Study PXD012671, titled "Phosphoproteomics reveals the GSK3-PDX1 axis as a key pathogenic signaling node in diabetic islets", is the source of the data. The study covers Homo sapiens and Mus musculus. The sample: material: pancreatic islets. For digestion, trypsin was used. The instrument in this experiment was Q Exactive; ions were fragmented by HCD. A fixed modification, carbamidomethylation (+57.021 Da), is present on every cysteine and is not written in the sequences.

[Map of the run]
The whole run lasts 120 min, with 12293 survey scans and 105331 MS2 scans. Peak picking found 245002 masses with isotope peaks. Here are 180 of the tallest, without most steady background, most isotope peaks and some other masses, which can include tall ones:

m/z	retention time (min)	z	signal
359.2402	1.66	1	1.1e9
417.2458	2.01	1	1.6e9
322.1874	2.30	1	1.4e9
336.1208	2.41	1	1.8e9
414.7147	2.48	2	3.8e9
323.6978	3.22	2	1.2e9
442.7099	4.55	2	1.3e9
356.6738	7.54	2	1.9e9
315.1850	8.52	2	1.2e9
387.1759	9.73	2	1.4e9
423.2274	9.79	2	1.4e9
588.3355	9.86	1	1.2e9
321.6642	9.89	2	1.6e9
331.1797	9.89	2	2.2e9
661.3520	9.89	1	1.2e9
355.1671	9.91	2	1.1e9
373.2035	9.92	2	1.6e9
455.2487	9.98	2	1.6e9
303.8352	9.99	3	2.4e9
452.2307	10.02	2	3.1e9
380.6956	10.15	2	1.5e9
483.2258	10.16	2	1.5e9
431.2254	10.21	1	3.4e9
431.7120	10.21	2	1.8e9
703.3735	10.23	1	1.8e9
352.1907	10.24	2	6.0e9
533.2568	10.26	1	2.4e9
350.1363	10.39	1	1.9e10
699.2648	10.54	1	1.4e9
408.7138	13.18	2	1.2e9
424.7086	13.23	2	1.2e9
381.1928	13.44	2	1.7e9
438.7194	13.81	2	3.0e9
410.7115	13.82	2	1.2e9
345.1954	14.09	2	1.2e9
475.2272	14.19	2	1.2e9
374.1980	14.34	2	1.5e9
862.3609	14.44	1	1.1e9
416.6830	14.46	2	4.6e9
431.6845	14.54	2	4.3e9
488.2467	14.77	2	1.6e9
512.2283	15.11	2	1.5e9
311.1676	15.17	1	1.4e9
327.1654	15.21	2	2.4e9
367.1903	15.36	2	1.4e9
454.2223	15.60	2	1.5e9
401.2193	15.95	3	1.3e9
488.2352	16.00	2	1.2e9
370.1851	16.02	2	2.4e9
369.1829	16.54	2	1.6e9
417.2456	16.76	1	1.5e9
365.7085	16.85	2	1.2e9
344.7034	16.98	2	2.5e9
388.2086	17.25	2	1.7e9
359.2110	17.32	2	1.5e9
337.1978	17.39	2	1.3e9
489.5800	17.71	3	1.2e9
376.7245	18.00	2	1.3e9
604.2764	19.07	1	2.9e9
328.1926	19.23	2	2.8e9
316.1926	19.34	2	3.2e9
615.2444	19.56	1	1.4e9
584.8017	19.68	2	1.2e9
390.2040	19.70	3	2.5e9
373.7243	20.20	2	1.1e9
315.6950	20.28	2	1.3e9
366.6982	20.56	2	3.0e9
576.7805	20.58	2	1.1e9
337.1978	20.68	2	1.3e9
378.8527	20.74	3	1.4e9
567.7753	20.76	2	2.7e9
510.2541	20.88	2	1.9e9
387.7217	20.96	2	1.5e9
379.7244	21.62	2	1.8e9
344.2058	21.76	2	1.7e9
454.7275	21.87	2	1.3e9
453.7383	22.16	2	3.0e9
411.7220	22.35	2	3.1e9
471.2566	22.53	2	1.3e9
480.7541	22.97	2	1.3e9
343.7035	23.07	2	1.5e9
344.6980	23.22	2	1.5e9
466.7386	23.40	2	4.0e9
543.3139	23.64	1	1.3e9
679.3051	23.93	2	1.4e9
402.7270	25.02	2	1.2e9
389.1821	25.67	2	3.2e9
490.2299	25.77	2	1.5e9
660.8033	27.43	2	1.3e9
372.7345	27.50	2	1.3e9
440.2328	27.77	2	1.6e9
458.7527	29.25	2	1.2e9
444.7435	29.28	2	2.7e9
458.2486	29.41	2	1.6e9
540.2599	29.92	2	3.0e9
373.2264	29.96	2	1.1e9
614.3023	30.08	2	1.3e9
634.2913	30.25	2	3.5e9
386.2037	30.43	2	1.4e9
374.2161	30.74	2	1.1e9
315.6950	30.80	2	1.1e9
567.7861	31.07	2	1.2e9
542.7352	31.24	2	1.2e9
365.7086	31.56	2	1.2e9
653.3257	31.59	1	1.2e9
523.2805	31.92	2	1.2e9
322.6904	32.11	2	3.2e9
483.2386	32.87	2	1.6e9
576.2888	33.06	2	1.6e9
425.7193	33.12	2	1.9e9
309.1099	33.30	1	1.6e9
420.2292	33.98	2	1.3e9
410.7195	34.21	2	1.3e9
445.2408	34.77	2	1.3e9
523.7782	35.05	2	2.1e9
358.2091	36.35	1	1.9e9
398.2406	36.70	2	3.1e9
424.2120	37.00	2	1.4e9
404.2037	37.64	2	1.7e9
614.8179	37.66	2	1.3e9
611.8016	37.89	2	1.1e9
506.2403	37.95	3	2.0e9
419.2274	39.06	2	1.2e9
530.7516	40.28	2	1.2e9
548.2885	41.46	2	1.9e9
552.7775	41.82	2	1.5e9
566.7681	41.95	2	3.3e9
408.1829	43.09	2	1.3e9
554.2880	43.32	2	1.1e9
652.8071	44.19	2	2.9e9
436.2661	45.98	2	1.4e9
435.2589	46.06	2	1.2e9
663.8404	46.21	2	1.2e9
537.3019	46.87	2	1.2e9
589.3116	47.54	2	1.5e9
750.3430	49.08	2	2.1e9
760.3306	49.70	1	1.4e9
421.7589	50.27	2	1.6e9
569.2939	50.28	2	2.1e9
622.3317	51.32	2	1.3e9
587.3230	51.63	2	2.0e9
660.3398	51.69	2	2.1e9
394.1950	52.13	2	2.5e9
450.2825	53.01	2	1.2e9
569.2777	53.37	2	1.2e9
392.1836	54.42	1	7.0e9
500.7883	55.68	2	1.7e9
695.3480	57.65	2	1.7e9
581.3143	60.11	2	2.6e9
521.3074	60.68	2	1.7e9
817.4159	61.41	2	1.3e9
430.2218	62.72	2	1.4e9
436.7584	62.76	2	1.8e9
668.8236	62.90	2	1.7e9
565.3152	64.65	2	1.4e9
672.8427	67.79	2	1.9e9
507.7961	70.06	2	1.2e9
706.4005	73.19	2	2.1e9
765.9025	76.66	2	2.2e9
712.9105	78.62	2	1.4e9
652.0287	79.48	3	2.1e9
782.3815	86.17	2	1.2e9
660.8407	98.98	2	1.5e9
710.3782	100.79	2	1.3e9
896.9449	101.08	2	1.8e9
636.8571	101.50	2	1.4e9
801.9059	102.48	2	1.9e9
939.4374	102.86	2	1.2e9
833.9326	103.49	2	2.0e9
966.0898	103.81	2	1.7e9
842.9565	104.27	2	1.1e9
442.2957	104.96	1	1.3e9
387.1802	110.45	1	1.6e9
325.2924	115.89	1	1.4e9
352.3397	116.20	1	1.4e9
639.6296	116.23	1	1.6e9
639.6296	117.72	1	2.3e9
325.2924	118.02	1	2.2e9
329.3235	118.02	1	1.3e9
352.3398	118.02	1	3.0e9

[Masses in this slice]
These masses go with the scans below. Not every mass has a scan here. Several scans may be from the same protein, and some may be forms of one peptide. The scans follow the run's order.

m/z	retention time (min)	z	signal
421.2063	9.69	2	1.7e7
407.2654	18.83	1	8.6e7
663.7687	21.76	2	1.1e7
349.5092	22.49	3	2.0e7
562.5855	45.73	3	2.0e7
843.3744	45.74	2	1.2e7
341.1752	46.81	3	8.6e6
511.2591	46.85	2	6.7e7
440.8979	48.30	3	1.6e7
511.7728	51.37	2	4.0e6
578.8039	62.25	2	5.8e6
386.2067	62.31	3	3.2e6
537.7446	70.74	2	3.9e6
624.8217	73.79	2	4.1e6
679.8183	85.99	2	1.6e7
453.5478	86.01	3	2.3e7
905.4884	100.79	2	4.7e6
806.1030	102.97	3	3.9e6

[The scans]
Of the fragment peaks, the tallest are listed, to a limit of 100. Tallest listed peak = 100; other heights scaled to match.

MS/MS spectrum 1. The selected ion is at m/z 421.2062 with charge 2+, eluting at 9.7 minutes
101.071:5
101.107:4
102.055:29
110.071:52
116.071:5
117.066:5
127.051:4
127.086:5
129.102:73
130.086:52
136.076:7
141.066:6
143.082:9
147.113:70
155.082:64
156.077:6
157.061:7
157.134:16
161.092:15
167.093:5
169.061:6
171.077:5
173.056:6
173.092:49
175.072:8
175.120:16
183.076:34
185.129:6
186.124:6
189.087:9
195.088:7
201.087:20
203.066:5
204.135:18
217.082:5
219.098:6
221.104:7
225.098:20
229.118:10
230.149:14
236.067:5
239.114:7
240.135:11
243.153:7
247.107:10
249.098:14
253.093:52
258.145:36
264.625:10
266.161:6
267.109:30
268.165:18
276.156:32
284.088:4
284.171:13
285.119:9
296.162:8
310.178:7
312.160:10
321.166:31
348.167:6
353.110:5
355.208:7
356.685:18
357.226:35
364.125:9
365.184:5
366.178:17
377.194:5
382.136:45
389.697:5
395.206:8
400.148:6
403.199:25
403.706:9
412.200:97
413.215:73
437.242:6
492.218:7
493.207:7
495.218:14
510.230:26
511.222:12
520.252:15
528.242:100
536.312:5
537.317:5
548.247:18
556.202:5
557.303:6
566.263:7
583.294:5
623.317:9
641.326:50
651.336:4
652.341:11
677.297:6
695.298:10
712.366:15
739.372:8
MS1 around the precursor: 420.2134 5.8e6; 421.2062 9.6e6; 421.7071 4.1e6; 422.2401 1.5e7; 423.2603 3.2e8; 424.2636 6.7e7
Best match: EAIDHEK, 98%
Source protein: Ribosomal protein S6 kinase alpha-1 (RPS6KA1, Q15418)
Fragment assignments: 528.242 -> y4, 412.200 -> precursor-H2O 2+, 129.102 -> y1-H2O, 413.215 -> y3, 147.113 -> y1, 253.093 -> DH internal, 130.086 -> y1-NH3, 110.071 -> Imm-H, 641.326 -> y5, 173.092 -> a2, 382.136 -> DHE internal, 258.145 -> y2-H2O, 183.076 -> b2-H2O, 276.156 -> y2, 321.166 -> y5 2+, 267.109 -> HE internal, 102.055 -> a1, 510.230 -> y4-H2O, 201.087 -> b2, 225.098 -> DH-CO internal, 548.247 -> b5-H2O, 356.685 -> y6 2+, 366.178 -> IDH internal, 157.134 -> AI-CO internal, 712.366 -> y6, 249.098 -> HE-H2O internal, 495.218 -> IDHE internal, 312.160 -> y5-H2O 2+, 264.625 -> y4 2+, 229.118 -> ID internal, 695.298 -> b6, 364.125 -> DHE-H2O internal, 623.317 -> y5-H2O, 296.162 -> b3-H2O, 395.206 -> y3-H2O, 239.114 -> HE-CO internal, 185.129 -> AI internal, 101.107 -> Imm-K

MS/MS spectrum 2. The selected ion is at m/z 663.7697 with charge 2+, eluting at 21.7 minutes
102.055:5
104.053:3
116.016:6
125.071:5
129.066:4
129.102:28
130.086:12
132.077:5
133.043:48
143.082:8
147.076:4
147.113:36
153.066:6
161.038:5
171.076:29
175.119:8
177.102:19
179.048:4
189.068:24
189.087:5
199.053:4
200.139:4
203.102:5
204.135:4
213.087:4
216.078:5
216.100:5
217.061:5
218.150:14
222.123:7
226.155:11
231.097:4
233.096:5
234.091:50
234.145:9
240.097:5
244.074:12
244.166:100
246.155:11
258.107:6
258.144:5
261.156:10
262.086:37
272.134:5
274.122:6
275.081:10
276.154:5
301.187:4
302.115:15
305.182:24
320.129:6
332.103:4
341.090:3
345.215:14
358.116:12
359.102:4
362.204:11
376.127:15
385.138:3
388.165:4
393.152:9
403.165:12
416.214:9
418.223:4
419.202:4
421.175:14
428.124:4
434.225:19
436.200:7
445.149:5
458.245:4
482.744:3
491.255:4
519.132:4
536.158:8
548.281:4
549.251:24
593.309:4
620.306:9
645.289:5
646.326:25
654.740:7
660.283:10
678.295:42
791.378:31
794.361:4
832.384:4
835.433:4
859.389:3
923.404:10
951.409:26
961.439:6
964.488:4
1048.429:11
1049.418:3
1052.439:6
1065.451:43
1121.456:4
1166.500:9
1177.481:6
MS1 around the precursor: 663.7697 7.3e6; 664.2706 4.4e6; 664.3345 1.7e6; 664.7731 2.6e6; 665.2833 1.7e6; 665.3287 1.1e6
Best match: CTNCLEDESAK, 99%
Source protein: Claudin-4 (CLDN4, O14493)
Fragment assignments: 234.091 -> a2, 133.043 -> a1, 1065.451 -> y9, 678.295 -> y6, 262.086 -> b2, 147.113 -> y1, 791.378 -> y7, 129.102 -> y1-H2O, 951.409 -> y8, 549.251 -> y5, 305.182 -> y3, 434.225 -> y4, 376.127 -> b3, 218.150 -> y2, 130.086 -> y1-NH3, 244.074 -> b2-H2O, 358.116 -> b3-H2O, 403.165 -> CLE internal, 1048.429 -> y9-NH3, 660.283 -> y6-H2O, 275.081 -> NC internal, 416.214 -> y4-H2O, 1166.500 -> y10, 536.158 -> b4, 274.122 -> CL internal, 102.055 -> Imm-E, 216.100 -> TN internal, 359.102 -> b3-NH3, 519.132 -> b4-NH3, 388.165 -> NCL internal, 200.139 -> y2-H2O

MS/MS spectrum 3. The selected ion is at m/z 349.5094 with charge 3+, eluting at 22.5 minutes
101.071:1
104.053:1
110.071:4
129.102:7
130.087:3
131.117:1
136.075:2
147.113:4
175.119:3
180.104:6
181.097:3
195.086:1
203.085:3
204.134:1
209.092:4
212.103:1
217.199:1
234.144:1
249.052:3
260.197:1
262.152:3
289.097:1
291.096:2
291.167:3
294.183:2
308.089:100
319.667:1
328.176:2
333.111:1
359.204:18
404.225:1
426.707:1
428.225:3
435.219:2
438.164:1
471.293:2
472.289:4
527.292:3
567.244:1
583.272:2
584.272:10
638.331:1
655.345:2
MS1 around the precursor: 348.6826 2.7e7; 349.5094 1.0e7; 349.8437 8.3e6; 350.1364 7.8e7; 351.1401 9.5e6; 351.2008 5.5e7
Best match: IMM(ox)QVHGSK, 65%; IM(ox)MQVHGSK, 25%
Source protein: Mitochondrial adenyl nucleotide antiporter SLC25A24 (SLC25A24, Q6NUK1)
Fragment assignments, assuming the first: 129.102 -> y1-H2O, 147.113 -> y1, 110.071 -> Imm-H, 130.087 -> y1-NH3, 291.167 -> y3, 527.292 -> y5, 428.225 -> y4, 655.345 -> y6, 328.176 -> y6 2+, 104.053 -> Imm-M, 234.144 -> y2, 638.331 -> y6-NH3, 319.667 -> y6-NH3 2+, 101.071 -> Imm-Q

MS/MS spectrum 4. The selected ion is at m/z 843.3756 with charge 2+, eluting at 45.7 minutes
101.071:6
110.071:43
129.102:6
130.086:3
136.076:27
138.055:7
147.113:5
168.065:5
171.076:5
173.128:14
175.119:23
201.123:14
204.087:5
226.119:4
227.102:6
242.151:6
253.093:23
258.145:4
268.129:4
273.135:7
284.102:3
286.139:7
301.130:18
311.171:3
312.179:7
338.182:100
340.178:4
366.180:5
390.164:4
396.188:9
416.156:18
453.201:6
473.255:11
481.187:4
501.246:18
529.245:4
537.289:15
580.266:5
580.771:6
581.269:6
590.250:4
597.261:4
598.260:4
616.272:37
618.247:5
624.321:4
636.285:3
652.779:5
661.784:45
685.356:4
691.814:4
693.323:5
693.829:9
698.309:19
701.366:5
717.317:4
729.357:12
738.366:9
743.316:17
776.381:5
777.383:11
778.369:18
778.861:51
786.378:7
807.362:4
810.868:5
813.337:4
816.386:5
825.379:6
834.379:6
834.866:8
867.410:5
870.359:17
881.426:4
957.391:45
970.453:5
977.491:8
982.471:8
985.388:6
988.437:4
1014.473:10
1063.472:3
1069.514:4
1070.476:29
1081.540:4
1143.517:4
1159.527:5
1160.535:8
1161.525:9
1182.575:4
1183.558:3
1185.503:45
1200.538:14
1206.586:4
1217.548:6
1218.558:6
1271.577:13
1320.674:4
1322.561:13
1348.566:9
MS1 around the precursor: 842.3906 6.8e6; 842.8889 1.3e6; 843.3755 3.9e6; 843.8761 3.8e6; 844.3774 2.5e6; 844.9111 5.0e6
Best match: SLYHDISGDTSGDYR, 99%
Source protein: Annexin A11 (ANXA11, P50995)
Fragment assignments: 338.182 -> y2, 957.391 -> y9, 661.784 -> y12 2+, 1185.503 -> y11, 110.071 -> Imm-H, 616.272 -> b5, 1070.476 -> y10, 136.076 -> Imm-Y, 253.093 -> HD internal, 175.119 -> y1, 698.309 -> y6, 416.156 -> YHD internal, 501.246 -> b4, 301.130 -> YH internal, 743.316 -> y13 2+, 870.359 -> y8, 173.128 -> a2, 201.123 -> b2, 1322.561 -> y12, 729.357 -> b6, 1348.566 -> b13, 834.866 -> precursor-NH3 2+, 273.135 -> YH-CO internal, 701.366 -> a6, 652.779 -> y12-H2O 2+, 366.180 -> HDI internal, 816.386 -> b7, 529.245 -> LYHD internal, 988.437 -> b9, 598.260 -> b5-H2O, 597.261 -> y5, 258.145 -> ISG internal, 813.337 -> y7

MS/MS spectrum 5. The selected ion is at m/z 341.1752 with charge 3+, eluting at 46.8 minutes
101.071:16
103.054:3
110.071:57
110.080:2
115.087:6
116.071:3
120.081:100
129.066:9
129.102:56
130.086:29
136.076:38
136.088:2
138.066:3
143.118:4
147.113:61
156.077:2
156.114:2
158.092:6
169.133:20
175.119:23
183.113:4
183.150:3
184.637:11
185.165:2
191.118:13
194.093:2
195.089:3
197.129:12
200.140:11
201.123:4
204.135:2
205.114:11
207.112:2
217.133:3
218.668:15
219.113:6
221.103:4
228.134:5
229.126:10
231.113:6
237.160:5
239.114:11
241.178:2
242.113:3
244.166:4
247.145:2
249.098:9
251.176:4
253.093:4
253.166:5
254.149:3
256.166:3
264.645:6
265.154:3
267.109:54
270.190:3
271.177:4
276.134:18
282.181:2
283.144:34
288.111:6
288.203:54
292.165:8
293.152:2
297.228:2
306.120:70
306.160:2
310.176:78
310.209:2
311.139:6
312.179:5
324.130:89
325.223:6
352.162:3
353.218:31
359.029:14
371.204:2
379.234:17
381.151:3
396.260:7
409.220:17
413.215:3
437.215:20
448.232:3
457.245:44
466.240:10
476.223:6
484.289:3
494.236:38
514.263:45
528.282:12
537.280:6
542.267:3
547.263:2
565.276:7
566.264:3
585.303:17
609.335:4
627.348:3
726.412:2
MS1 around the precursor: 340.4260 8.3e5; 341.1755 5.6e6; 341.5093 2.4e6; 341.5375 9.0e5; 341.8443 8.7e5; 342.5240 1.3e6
Best match: HEGLGAFYK, 99%
Source protein: Mitochondrial adenyl nucleotide antiporter SLC25A24 (SLC25A24, Q6NUK1)
Fragment assignments: 120.081 -> Imm-F, 324.130 -> b3, 310.176 -> y2, 306.120 -> b3-H2O, 147.113 -> y1, 110.071 -> Imm-H, 129.102 -> y1-H2O, 267.109 -> b2, 457.245 -> y3, 136.076 -> Imm-Y, 494.236 -> b5, 283.144 -> FY-CO internal, 130.086 -> y1-NH3, 437.215 -> b4, 276.134 -> GAF internal, 585.303 -> y5, 409.220 -> a4, 101.071 -> GA-CO internal, 528.282 -> y4, 239.114 -> a2, 229.126 -> y3 2+, 466.240 -> a5, 249.098 -> b2-H2O, 129.066 -> GA internal, 292.165 -> y2-H2O, 565.276 -> b6, 264.645 -> y4 2+, 219.113 -> b4 2+, 537.280 -> a6, 476.223 -> b5-H2O, 311.139 -> FY internal, 228.134 -> GLG internal, 547.263 -> b6-H2O, 293.152 -> y5 2+

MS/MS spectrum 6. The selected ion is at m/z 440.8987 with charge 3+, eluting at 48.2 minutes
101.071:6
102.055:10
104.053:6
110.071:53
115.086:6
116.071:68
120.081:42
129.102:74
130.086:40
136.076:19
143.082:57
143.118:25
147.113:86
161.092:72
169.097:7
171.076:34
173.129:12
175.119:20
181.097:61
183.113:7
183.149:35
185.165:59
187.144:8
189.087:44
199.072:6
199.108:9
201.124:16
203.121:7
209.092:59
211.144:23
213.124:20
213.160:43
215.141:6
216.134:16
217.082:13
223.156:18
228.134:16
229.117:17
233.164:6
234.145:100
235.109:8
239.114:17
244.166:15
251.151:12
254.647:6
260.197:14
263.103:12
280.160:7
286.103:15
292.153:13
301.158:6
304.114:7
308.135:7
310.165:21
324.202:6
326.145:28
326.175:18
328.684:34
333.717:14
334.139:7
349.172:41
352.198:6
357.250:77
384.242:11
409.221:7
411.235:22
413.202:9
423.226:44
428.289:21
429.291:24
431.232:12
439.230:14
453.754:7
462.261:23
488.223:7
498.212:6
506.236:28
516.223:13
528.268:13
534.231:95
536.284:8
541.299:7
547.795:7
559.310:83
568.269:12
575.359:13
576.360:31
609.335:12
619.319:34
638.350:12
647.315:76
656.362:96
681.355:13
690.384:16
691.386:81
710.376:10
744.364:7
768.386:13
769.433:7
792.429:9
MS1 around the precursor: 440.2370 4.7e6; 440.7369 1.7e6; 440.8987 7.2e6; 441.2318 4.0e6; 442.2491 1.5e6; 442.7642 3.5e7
Best match: EPSTHIPPLDSK, 99%
Source protein: Protein phosphatase 1 regulatory subunit 1A (PPP1R1A, Q13522)
Fragment assignments: 234.145 -> y2, 656.362 -> y6, 534.231 -> b5-H2O, 147.113 -> y1, 559.310 -> y5, 647.315 -> b6-H2O, 129.102 -> y1-H2O, 209.092 -> b2-H2O, 110.071 -> Imm-H, 423.226 -> PPLD internal, 349.172 -> y3, 130.086 -> y1-NH3, 328.684 -> y6 2+, 326.145 -> STH internal, 462.261 -> y4, 216.134 -> y2-H2O, 439.230 -> STHI internal, 638.350 -> y6-H2O, 102.055 -> a1, 199.108 -> a2, 413.202 -> PLDS internal, 536.284 -> PSTHI internal, 547.795 -> y10 2+, 744.364 -> b7-H2O, 308.135 -> STH-H2O internal, 453.754 -> y8 2+, 541.299 -> y5-H2O, 280.160 -> y5 2+, 352.198 -> THI internal
Probably co-isolated: STDFAPIK/2 at m/z 439.74, with 189.087 -> b2, 260.197 -> y2, 304.114 -> b3, 357.250 -> y3, 428.289 -> y4, 575.359 -> y5, 690.384 -> y6

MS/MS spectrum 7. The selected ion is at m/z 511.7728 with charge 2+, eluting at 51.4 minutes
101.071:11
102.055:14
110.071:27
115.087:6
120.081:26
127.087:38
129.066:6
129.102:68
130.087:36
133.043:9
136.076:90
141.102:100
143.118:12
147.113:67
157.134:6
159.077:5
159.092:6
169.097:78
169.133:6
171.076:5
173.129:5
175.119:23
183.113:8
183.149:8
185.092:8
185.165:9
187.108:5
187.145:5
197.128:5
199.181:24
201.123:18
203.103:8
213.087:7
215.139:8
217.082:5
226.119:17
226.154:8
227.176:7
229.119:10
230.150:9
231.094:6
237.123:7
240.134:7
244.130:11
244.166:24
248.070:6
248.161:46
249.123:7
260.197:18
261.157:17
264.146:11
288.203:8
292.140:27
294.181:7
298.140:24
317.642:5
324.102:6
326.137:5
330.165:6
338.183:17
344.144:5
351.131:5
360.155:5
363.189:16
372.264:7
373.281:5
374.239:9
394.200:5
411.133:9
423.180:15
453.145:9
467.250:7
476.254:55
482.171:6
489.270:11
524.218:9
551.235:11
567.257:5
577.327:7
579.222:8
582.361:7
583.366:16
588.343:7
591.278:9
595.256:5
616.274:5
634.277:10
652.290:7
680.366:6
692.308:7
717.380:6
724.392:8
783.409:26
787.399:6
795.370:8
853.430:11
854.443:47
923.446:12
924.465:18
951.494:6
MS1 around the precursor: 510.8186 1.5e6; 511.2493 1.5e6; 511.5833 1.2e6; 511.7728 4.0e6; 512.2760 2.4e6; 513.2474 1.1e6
Best match: APASCYILK, 99%
Source protein: Cytosolic phospholipase A2 gamma (PLA2G4C, Q9UP65)
Fragment assignments: 141.102 -> a2, 136.076 -> Imm-Y, 169.097 -> b2, 129.102 -> y1-H2O, 147.113 -> y1, 476.254 -> y8 2+, 854.443 -> y7, 130.087 -> y1-NH3, 783.409 -> y6, 260.197 -> y2, 411.133 -> SCY internal, 524.218 -> SCYI internal, 133.043 -> Imm-C(cam), 579.222 -> PASCY internal, 467.250 -> y8-H2O 2+, 692.308 -> PASCYI internal, 240.134 -> b3, 951.494 -> y8, 482.171 -> ASCY internal, 373.281 -> y3

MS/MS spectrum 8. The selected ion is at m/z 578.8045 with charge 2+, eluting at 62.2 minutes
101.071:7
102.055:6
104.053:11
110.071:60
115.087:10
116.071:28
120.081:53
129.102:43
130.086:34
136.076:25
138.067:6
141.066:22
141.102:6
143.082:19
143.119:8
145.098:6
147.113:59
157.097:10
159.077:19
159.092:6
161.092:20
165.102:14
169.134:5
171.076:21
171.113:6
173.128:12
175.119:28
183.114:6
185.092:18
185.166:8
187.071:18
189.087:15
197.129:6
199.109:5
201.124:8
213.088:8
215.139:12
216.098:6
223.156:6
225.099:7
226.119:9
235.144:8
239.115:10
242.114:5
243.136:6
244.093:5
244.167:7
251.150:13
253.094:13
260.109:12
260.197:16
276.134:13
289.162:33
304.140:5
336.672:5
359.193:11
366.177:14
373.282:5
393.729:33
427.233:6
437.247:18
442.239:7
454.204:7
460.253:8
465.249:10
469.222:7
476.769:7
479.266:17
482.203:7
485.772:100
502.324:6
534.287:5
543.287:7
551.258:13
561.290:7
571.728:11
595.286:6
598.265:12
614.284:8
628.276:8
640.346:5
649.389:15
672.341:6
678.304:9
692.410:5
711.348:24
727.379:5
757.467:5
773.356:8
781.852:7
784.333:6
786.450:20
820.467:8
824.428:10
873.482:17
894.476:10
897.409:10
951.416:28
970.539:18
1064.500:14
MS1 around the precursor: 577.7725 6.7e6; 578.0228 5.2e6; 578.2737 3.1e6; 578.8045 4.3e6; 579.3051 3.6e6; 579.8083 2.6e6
Best match: ADPSHFELLK, 99%
Source protein: Ribosomal protein S6 kinase alpha-1 (RPS6KA1, Q15418)
Fragment assignments: 485.772 -> y8 2+, 110.071 -> Imm-H, 147.113 -> y1, 120.081 -> Imm-F, 129.102 -> y1-H2O, 130.086 -> y1-NH3, 393.729 -> y6 2+, 711.348 -> PSHFEL internal, 786.450 -> y6, 159.077 -> a2, 437.247 -> y7 2+, 970.539 -> y8, 187.071 -> b2, 873.482 -> y7, 260.197 -> y2, 649.389 -> y5, 598.265 -> PSHFE internal, 897.409 -> b8, 476.769 -> y8-H2O 2+, 543.287 -> y9 2+, 469.222 -> PSHF internal, 102.055 -> Imm-E, 502.324 -> y4, 784.333 -> b7, 534.287 -> y9-H2O 2+, 373.282 -> y3

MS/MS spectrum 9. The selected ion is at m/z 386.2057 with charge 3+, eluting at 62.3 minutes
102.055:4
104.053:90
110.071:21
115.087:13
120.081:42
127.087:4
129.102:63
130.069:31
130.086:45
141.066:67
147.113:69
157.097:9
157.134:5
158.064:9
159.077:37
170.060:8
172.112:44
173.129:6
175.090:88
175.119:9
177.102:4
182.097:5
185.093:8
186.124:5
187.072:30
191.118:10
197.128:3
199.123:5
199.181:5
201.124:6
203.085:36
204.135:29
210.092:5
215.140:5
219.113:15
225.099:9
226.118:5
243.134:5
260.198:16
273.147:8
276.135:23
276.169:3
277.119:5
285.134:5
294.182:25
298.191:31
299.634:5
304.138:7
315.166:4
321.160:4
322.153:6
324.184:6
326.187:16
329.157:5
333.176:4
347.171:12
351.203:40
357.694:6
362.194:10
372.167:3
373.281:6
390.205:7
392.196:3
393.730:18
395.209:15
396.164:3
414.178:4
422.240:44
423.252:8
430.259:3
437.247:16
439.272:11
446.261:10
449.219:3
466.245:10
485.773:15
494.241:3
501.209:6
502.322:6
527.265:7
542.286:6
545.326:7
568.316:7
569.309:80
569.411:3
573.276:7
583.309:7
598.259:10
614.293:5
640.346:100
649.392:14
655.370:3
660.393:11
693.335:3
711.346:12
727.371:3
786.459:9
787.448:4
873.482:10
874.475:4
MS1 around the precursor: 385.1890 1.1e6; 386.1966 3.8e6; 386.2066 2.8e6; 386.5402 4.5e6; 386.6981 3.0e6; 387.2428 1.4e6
Same neutral mass as scan 8, at another charge and at about the same time. Shared peaks include that scan's y3, y4, y5, y6, y6 2+, y7, y7 2+ and y8 2+.
Best match: ADPSHFELLK, 99%
Source protein: Ribosomal protein S6 kinase alpha-1 (RPS6KA1, Q15418)
Fragment assignments: 147.113 -> y1, 129.102 -> y1-H2O, 130.086 -> y1-NH3, 120.081 -> Imm-F, 159.077 -> a2, 187.072 -> b2, 110.071 -> Imm-H, 393.730 -> y6 2+, 437.247 -> y7 2+, 260.198 -> y2, 485.773 -> y8 2+, 649.392 -> y5, 711.346 -> PSHFEL internal, 873.482 -> y7, 598.259 -> PSHFE internal, 786.459 -> y6, 527.265 -> HFEL internal, 390.205 -> FEL internal, 304.138 -> PSH-H2O internal, 502.322 -> y4, 373.281 -> y3, 324.184 -> y8 3+, 322.153 -> PSH internal, 501.209 -> SHFE internal, 414.178 -> HFE internal, 102.055 -> Imm-E, 372.167 -> SHF internal, 396.164 -> HFE-H2O internal

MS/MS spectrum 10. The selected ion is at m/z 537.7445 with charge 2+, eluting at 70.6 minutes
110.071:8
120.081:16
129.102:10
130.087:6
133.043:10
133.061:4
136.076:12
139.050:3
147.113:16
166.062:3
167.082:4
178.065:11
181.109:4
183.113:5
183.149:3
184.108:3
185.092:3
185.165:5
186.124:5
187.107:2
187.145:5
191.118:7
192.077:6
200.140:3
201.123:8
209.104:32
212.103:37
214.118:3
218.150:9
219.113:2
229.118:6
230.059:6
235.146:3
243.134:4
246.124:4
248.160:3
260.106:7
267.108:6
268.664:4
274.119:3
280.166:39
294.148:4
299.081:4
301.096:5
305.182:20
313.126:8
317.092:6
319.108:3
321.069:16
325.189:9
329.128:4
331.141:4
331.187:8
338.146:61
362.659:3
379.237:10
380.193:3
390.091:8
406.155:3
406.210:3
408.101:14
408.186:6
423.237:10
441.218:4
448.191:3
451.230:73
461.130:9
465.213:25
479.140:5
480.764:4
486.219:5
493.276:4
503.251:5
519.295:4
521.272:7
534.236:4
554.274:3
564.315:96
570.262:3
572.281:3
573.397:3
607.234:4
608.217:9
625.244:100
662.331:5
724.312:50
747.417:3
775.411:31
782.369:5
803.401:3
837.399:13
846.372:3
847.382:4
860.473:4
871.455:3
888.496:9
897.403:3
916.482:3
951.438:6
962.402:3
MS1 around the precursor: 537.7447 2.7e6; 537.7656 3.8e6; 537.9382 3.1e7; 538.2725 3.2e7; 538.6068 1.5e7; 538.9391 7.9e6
Best match: LDFEEFM(ox)K, 90%
Source protein: Mitochondrial adenyl nucleotide antiporter SLC25A24 (SLC25A24, Q6NUK1)
Fragment assignments: 147.113 -> y1, 120.081 -> Imm-F, 129.102 -> y1-H2O, 201.123 -> a2, 130.087 -> y1-NH3, 229.118 -> b2, 782.369 -> y6-CH4SO, 441.218 -> y3, 294.148 -> y2, 570.262 -> y4, 897.403 -> y7-CH4SO, 846.372 -> y6
Probably co-isolated: AHEILPNLVCCSAK/3 at m/z 537.94, with 209.104 -> b2, 218.150 -> y2, 305.182 -> y3, 338.146 -> b3, 451.230 -> b4, 465.213 -> y4, 564.315 -> b5, 625.244 -> y5, 724.312 -> y6, 775.411 -> b7, 837.399 -> y7, 888.496 -> b8, 951.438 -> y8

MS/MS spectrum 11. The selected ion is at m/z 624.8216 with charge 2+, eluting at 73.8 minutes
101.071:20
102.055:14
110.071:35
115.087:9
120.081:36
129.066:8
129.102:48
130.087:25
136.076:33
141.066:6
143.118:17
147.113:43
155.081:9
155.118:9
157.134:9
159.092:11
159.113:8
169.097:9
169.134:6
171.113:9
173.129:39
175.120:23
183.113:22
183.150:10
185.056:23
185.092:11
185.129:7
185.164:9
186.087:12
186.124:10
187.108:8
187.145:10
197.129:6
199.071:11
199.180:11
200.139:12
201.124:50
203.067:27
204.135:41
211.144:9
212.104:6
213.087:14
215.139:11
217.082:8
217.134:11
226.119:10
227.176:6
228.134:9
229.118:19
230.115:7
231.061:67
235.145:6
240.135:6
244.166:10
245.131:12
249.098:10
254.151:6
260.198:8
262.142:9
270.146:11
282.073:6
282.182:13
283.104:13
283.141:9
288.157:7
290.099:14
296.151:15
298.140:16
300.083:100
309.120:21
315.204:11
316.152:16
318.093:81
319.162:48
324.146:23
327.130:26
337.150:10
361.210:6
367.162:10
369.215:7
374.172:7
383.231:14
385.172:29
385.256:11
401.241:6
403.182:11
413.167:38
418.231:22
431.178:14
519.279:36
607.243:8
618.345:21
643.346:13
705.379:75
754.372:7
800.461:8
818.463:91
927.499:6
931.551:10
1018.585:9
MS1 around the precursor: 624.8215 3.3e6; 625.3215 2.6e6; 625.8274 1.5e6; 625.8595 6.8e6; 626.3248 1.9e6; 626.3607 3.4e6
Best match: DDSILSVTVDGK, 99%
Source protein: Cleavage and polyadenylation specificity factor subunit 3 (CPSF3, Q9UKF6)
Fragment assignments: 300.083 -> b3-H2O, 818.463 -> y8, 318.093 -> b3, 705.379 -> y7, 231.061 -> b2, 201.124 -> SI internal, 129.102 -> y1-H2O, 319.162 -> y3, 147.113 -> y1, 204.135 -> y2, 173.129 -> SI-CO internal, 413.167 -> b4-H2O, 519.279 -> y5, 203.067 -> a2, 130.087 -> y1-NH3, 418.231 -> y4, 183.113 -> SI-H2O internal, 618.345 -> y6, 316.152 -> DSI internal, 298.140 -> DSI-H2O internal, 431.178 -> b4, 290.099 -> a3, 270.146 -> SVT-H2O internal, 199.180 -> IL-CO internal, 403.182 -> a4, 186.124 -> y2-H2O, 931.551 -> y9, 1018.585 -> y10, 187.108 -> y2-NH3, 288.157 -> SVT internal, 227.176 -> IL internal, 401.241 -> SILS internal

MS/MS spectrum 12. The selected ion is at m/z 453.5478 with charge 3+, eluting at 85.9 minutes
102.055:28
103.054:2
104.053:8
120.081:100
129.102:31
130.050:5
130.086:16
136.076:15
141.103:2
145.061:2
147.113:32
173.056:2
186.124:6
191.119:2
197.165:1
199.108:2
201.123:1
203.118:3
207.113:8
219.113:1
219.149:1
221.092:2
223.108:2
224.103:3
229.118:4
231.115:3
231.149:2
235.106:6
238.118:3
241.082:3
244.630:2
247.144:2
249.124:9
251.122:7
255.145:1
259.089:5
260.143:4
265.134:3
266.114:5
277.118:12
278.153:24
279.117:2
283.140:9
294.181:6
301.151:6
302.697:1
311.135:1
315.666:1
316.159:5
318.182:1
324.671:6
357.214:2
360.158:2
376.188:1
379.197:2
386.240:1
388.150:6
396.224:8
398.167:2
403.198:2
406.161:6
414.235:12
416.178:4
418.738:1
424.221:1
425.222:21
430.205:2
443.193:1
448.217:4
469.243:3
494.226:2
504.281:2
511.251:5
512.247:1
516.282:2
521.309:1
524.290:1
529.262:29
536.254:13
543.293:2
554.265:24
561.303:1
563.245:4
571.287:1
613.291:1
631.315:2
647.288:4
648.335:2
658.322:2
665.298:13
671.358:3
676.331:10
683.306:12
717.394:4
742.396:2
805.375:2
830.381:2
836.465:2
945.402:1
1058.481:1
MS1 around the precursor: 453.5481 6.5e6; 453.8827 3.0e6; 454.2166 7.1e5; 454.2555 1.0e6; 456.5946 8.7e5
Best match: DGKLDFEEFMK, 99%
Source protein: Mitochondrial adenyl nucleotide antiporter SLC25A24 (SLC25A24, Q6NUK1)
Fragment assignments: 120.081 -> Imm-F, 147.113 -> y1, 129.102 -> y1-H2O, 529.262 -> b5, 102.055 -> Imm-E, 278.153 -> y2, 554.265 -> y4, 425.222 -> y3, 130.086 -> y1-NH3, 665.298 -> y5-H2O, 536.254 -> y4-H2O, 683.306 -> y5, 277.118 -> FE internal, 414.235 -> b4, 676.331 -> b6, 283.140 -> b3-H2O, 249.124 -> FE-CO internal, 396.224 -> b4-H2O, 104.053 -> Imm-M, 251.122 -> FM-CO internal, 388.150 -> FEE-H2O internal, 301.151 -> b3, 186.124 -> GK internal, 406.161 -> FEE internal, 511.251 -> b5-H2O, 229.118 -> LD internal, 260.143 -> y2-H2O, 265.134 -> b5 2+, 279.117 -> FM internal, 658.322 -> b6-H2O, 145.061 -> a2, 648.335 -> a6, 830.381 -> y6, 805.375 -> b7, 173.056 -> b2, 504.281 -> KLDF internal, 357.214 -> KLD internal, 199.108 -> b4-NH3 2+, 945.402 -> y7, 376.188 -> LDF internal, 1058.481 -> y8, 201.123 -> LD-CO internal, 386.240 -> a4

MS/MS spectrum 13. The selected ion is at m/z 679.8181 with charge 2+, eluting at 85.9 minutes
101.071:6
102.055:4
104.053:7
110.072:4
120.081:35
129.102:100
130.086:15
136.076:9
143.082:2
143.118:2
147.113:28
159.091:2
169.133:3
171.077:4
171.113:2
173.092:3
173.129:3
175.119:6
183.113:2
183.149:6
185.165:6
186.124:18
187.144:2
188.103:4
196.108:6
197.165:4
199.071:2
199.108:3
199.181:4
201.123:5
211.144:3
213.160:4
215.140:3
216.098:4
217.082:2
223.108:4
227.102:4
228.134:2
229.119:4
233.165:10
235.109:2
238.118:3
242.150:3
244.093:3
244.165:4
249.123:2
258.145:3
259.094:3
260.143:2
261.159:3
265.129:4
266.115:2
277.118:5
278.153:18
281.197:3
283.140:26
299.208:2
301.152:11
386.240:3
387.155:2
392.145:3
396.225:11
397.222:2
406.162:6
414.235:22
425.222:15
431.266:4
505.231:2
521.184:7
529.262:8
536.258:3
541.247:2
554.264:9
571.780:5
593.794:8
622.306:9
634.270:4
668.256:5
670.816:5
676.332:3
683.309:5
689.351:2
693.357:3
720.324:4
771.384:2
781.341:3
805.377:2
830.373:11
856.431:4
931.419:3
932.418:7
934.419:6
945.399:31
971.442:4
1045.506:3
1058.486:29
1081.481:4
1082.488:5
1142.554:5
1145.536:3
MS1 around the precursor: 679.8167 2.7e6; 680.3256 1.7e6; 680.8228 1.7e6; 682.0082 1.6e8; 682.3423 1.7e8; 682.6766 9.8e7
The same neutral mass as scan 12, at another charge and at about the same time. Recurring here: that scan's y1, y2, y3, y4, y5, y6, y7 and y8.
Best match: DGKLDFEEFMK, 99%
Source protein: Mitochondrial adenyl nucleotide antiporter SLC25A24 (SLC25A24, Q6NUK1)
Fragment assignments: 129.102 -> y1-H2O, 120.081 -> Imm-F, 945.399 -> y7, 1058.486 -> y8, 147.113 -> y1, 283.140 -> b3-H2O, 414.235 -> b4, 278.153 -> y2, 186.124 -> GK internal, 425.222 -> y3, 130.086 -> y1-NH3, 830.373 -> y6, 396.225 -> b4-H2O, 301.152 -> b3, 554.264 -> y4, 622.306 -> y10 2+, 529.262 -> b5, 593.794 -> y9 2+, 521.184 -> DFEE internal, 104.053 -> Imm-M, 406.162 -> FEE internal, 934.419 -> b8, 683.309 -> y5, 201.123 -> LD-CO internal, 1082.488 -> b9 isotope, 277.118 -> FE internal, 670.816 -> precursor-H2O 2+, 229.119 -> LD internal, 1081.481 -> b9, 102.055 -> Imm-E, 392.145 -> DFE internal, 386.240 -> a4, 676.332 -> b6, 259.094 -> EE internal, 536.258 -> y4-H2O, 805.377 -> b7, 541.247 -> b9 2+, 299.208 -> GKL internal, 505.231 -> LDFE internal, 260.143 -> y2-H2O, 249.123 -> FE-CO internal

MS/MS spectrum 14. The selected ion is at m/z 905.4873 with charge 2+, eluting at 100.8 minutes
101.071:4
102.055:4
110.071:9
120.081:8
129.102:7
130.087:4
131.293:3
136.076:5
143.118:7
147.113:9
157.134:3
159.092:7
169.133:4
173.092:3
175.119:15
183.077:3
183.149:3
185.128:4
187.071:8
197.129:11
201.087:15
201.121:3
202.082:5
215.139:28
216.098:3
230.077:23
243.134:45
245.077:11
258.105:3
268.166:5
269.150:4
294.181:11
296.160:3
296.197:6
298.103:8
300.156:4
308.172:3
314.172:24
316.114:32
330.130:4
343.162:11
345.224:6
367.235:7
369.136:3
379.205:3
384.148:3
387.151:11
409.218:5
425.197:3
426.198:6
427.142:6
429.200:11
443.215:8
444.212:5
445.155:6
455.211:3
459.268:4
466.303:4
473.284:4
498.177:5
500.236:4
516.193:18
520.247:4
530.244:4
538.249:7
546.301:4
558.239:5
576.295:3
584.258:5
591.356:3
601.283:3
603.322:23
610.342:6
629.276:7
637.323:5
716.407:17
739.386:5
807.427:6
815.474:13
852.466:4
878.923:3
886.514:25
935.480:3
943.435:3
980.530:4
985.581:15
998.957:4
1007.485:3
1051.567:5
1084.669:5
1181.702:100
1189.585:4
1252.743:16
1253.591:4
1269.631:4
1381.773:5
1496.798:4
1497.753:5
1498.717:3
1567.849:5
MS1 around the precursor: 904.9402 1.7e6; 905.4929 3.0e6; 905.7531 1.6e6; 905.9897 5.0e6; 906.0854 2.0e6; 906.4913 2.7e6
Best match: IEADEAPVVAVLGSGGGLR, 99%
Source protein: Cytosolic phospholipase A2 gamma (PLA2G4C, Q9UP65)
Fragment assignments: 1181.702 -> y13, 243.134 -> b2, 316.114 -> EAD internal, 215.139 -> a2, 886.514 -> y10, 314.172 -> b3, 603.322 -> y7, 716.407 -> y8, 1252.743 -> y14, 201.087 -> EA internal, 985.581 -> y11, 175.119 -> y1, 815.474 -> y9, 429.200 -> b4, 245.077 -> DE internal, 387.151 -> ADEA internal, 197.129 -> PV internal, 298.103 -> EAD-H2O internal, 187.071 -> AD internal, 367.235 -> APVV internal, 629.276 -> b6, 445.155 -> EADE internal, 296.197 -> PVV internal, 345.224 -> y3, 268.166 -> APV internal, 1567.849 -> y17, 202.082 -> GSG internal, 1381.773 -> y15, 558.239 -> b5, 459.268 -> y5, 466.303 -> PVVAV internal, 169.133 -> PV-CO internal, 102.055 -> Imm-E, 546.301 -> y6, 1496.798 -> y16, 530.244 -> a5, 601.283 -> a6, 173.092 -> EA-CO internal, 296.160 -> b3-H2O, 591.356 -> y13 2+, 183.077 -> EA-H2O internal

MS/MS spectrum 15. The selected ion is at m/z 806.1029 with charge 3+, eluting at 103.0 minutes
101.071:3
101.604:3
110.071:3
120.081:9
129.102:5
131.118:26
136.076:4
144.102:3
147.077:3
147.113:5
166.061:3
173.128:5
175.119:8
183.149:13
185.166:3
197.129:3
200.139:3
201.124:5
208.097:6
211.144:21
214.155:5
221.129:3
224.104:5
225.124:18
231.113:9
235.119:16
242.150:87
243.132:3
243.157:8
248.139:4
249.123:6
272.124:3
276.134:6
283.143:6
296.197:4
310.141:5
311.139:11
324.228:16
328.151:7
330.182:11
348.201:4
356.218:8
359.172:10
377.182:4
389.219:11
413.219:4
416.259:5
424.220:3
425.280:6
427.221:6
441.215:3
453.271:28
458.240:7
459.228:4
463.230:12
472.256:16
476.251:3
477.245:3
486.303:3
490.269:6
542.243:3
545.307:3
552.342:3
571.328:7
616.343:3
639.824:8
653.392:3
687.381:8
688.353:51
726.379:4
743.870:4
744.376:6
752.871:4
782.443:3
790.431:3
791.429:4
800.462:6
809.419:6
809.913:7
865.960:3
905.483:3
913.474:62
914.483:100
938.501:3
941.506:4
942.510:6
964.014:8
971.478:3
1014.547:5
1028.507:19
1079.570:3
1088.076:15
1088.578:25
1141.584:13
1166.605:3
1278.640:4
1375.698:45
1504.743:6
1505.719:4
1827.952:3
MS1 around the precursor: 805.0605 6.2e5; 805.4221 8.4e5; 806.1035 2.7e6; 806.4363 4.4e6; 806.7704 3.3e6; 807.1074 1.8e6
Best match: IQFTVPLLEPHLDPEAAEQIR, 99%
Source protein: Protein phosphatase 1 regulatory subunit 1A (PPP1R1A, Q13522)
Fragment assignments: 914.483 -> y16 2+, 242.150 -> b2, 913.474 -> y8, 688.353 -> y12 2+, 1375.698 -> y12, 453.271 -> PLLE internal, 1088.578 -> y19 2+ isotope, 211.144 -> PL internal, 1028.507 -> y9, 225.124 -> b2-NH3, 235.119 -> PH internal, 472.256 -> b4-H2O, 324.228 -> PLL internal, 1088.076 -> y19 2+, 183.149 -> PL-CO internal, 1141.584 -> y10, 463.230 -> PHLD internal, 389.219 -> b3, 359.172 -> QFT-H2O internal, 120.081 -> Imm-F, 231.113 -> FT-H2O internal, 639.824 -> y11 2+, 687.381 -> y6, 175.119 -> y1, 356.218 -> LLE internal, 964.014 -> y17 2+, 571.328 -> b5-H2O, 276.134 -> QF internal, 249.123 -> FT internal, 809.419 -> y14 2+, 744.376 -> y13-H2O 2+ isotope, 1504.743 -> y13, 490.269 -> b4, 416.259 -> y3, 1014.547 -> y18 2+, 214.155 -> a2, 173.128 -> TV-CO internal, 201.124 -> TV internal, 348.201 -> PHL internal, 377.182 -> QFT internal, 248.139 -> QF-CO internal, 1278.640 -> y11, 743.870 -> y13-H2O 2+, 752.871 -> y13 2+, 101.071 -> Imm-Q, 272.124 -> EAA internal, 221.129 -> FT-CO internal, 782.443 -> b7-NH3, 243.132 -> LE internal, 197.129 -> VP internal, 476.251 -> QFTV internal, 905.483 -> y16-H2O 2+, 477.245 -> LEPH internal, 545.307 -> y4, 110.071 -> Imm-H, 865.960 -> y15 2+, 616.343 -> y5, 1827.952 -> y16, 1079.570 -> y19-NH3 2+

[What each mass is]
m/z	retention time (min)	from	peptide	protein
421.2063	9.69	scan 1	EAIDHEK	RPS6KA1
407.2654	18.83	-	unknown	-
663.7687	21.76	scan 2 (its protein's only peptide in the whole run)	CTNCLEDESAK	CLDN4 (rests on one peptide)
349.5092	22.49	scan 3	IMM(ox)QVHGSK (site uncertain)	SLC25A24
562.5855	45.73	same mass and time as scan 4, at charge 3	SLYHDISGDTSGDYR	ANXA11
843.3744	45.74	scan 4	SLYHDISGDTSGDYR	ANXA11
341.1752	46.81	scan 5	HEGLGAFYK	SLC25A24
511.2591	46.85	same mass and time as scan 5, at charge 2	HEGLGAFYK	SLC25A24
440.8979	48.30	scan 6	EPSTHIPPLDSK	PPP1R1A
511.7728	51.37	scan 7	APASCYILK	PLA2G4C
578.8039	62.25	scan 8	ADPSHFELLK	RPS6KA1
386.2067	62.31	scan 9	ADPSHFELLK	RPS6KA1
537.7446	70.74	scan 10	LDFEEFM(ox)K	SLC25A24
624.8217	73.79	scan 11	DDSILSVTVDGK	CPSF3
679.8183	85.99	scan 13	DGKLDFEEFMK	SLC25A24
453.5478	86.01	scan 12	DGKLDFEEFMK	SLC25A24
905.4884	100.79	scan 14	IEADEAPVVAVLGSGGGLR	PLA2G4C
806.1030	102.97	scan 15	IQFTVPLLEPHLDPEAAEQIR	PPP1R1A

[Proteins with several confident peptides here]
- Scans 1, 8 and 9: 2 peptides of Ribosomal protein S6 kinase alpha-1 (RPS6KA1, Q15418). These scans cover residues 57-66 and 211-217 of its 735 residues.
- Scans 3, 5, 10, 12 and 13: 4 peptides of Mitochondrial adenyl nucleotide antiporter SLC25A24 (SLC25A24, Q6NUK1). These scans cover residues 72-82, 220-228 and 337-345 of its 477 residues.
- Scans 6 and 15: 2 peptides of Protein phosphatase 1 regulatory subunit 1A (PPP1R1A, Q13522). These scans cover residues 10-30 and 155-166 of its 171 residues.
- Scans 7 and 14: 2 peptides of Cytosolic phospholipase A2 gamma (PLA2G4C, Q9UP65). These scans cover residues 36-54 and 449-457 of its 541 residues.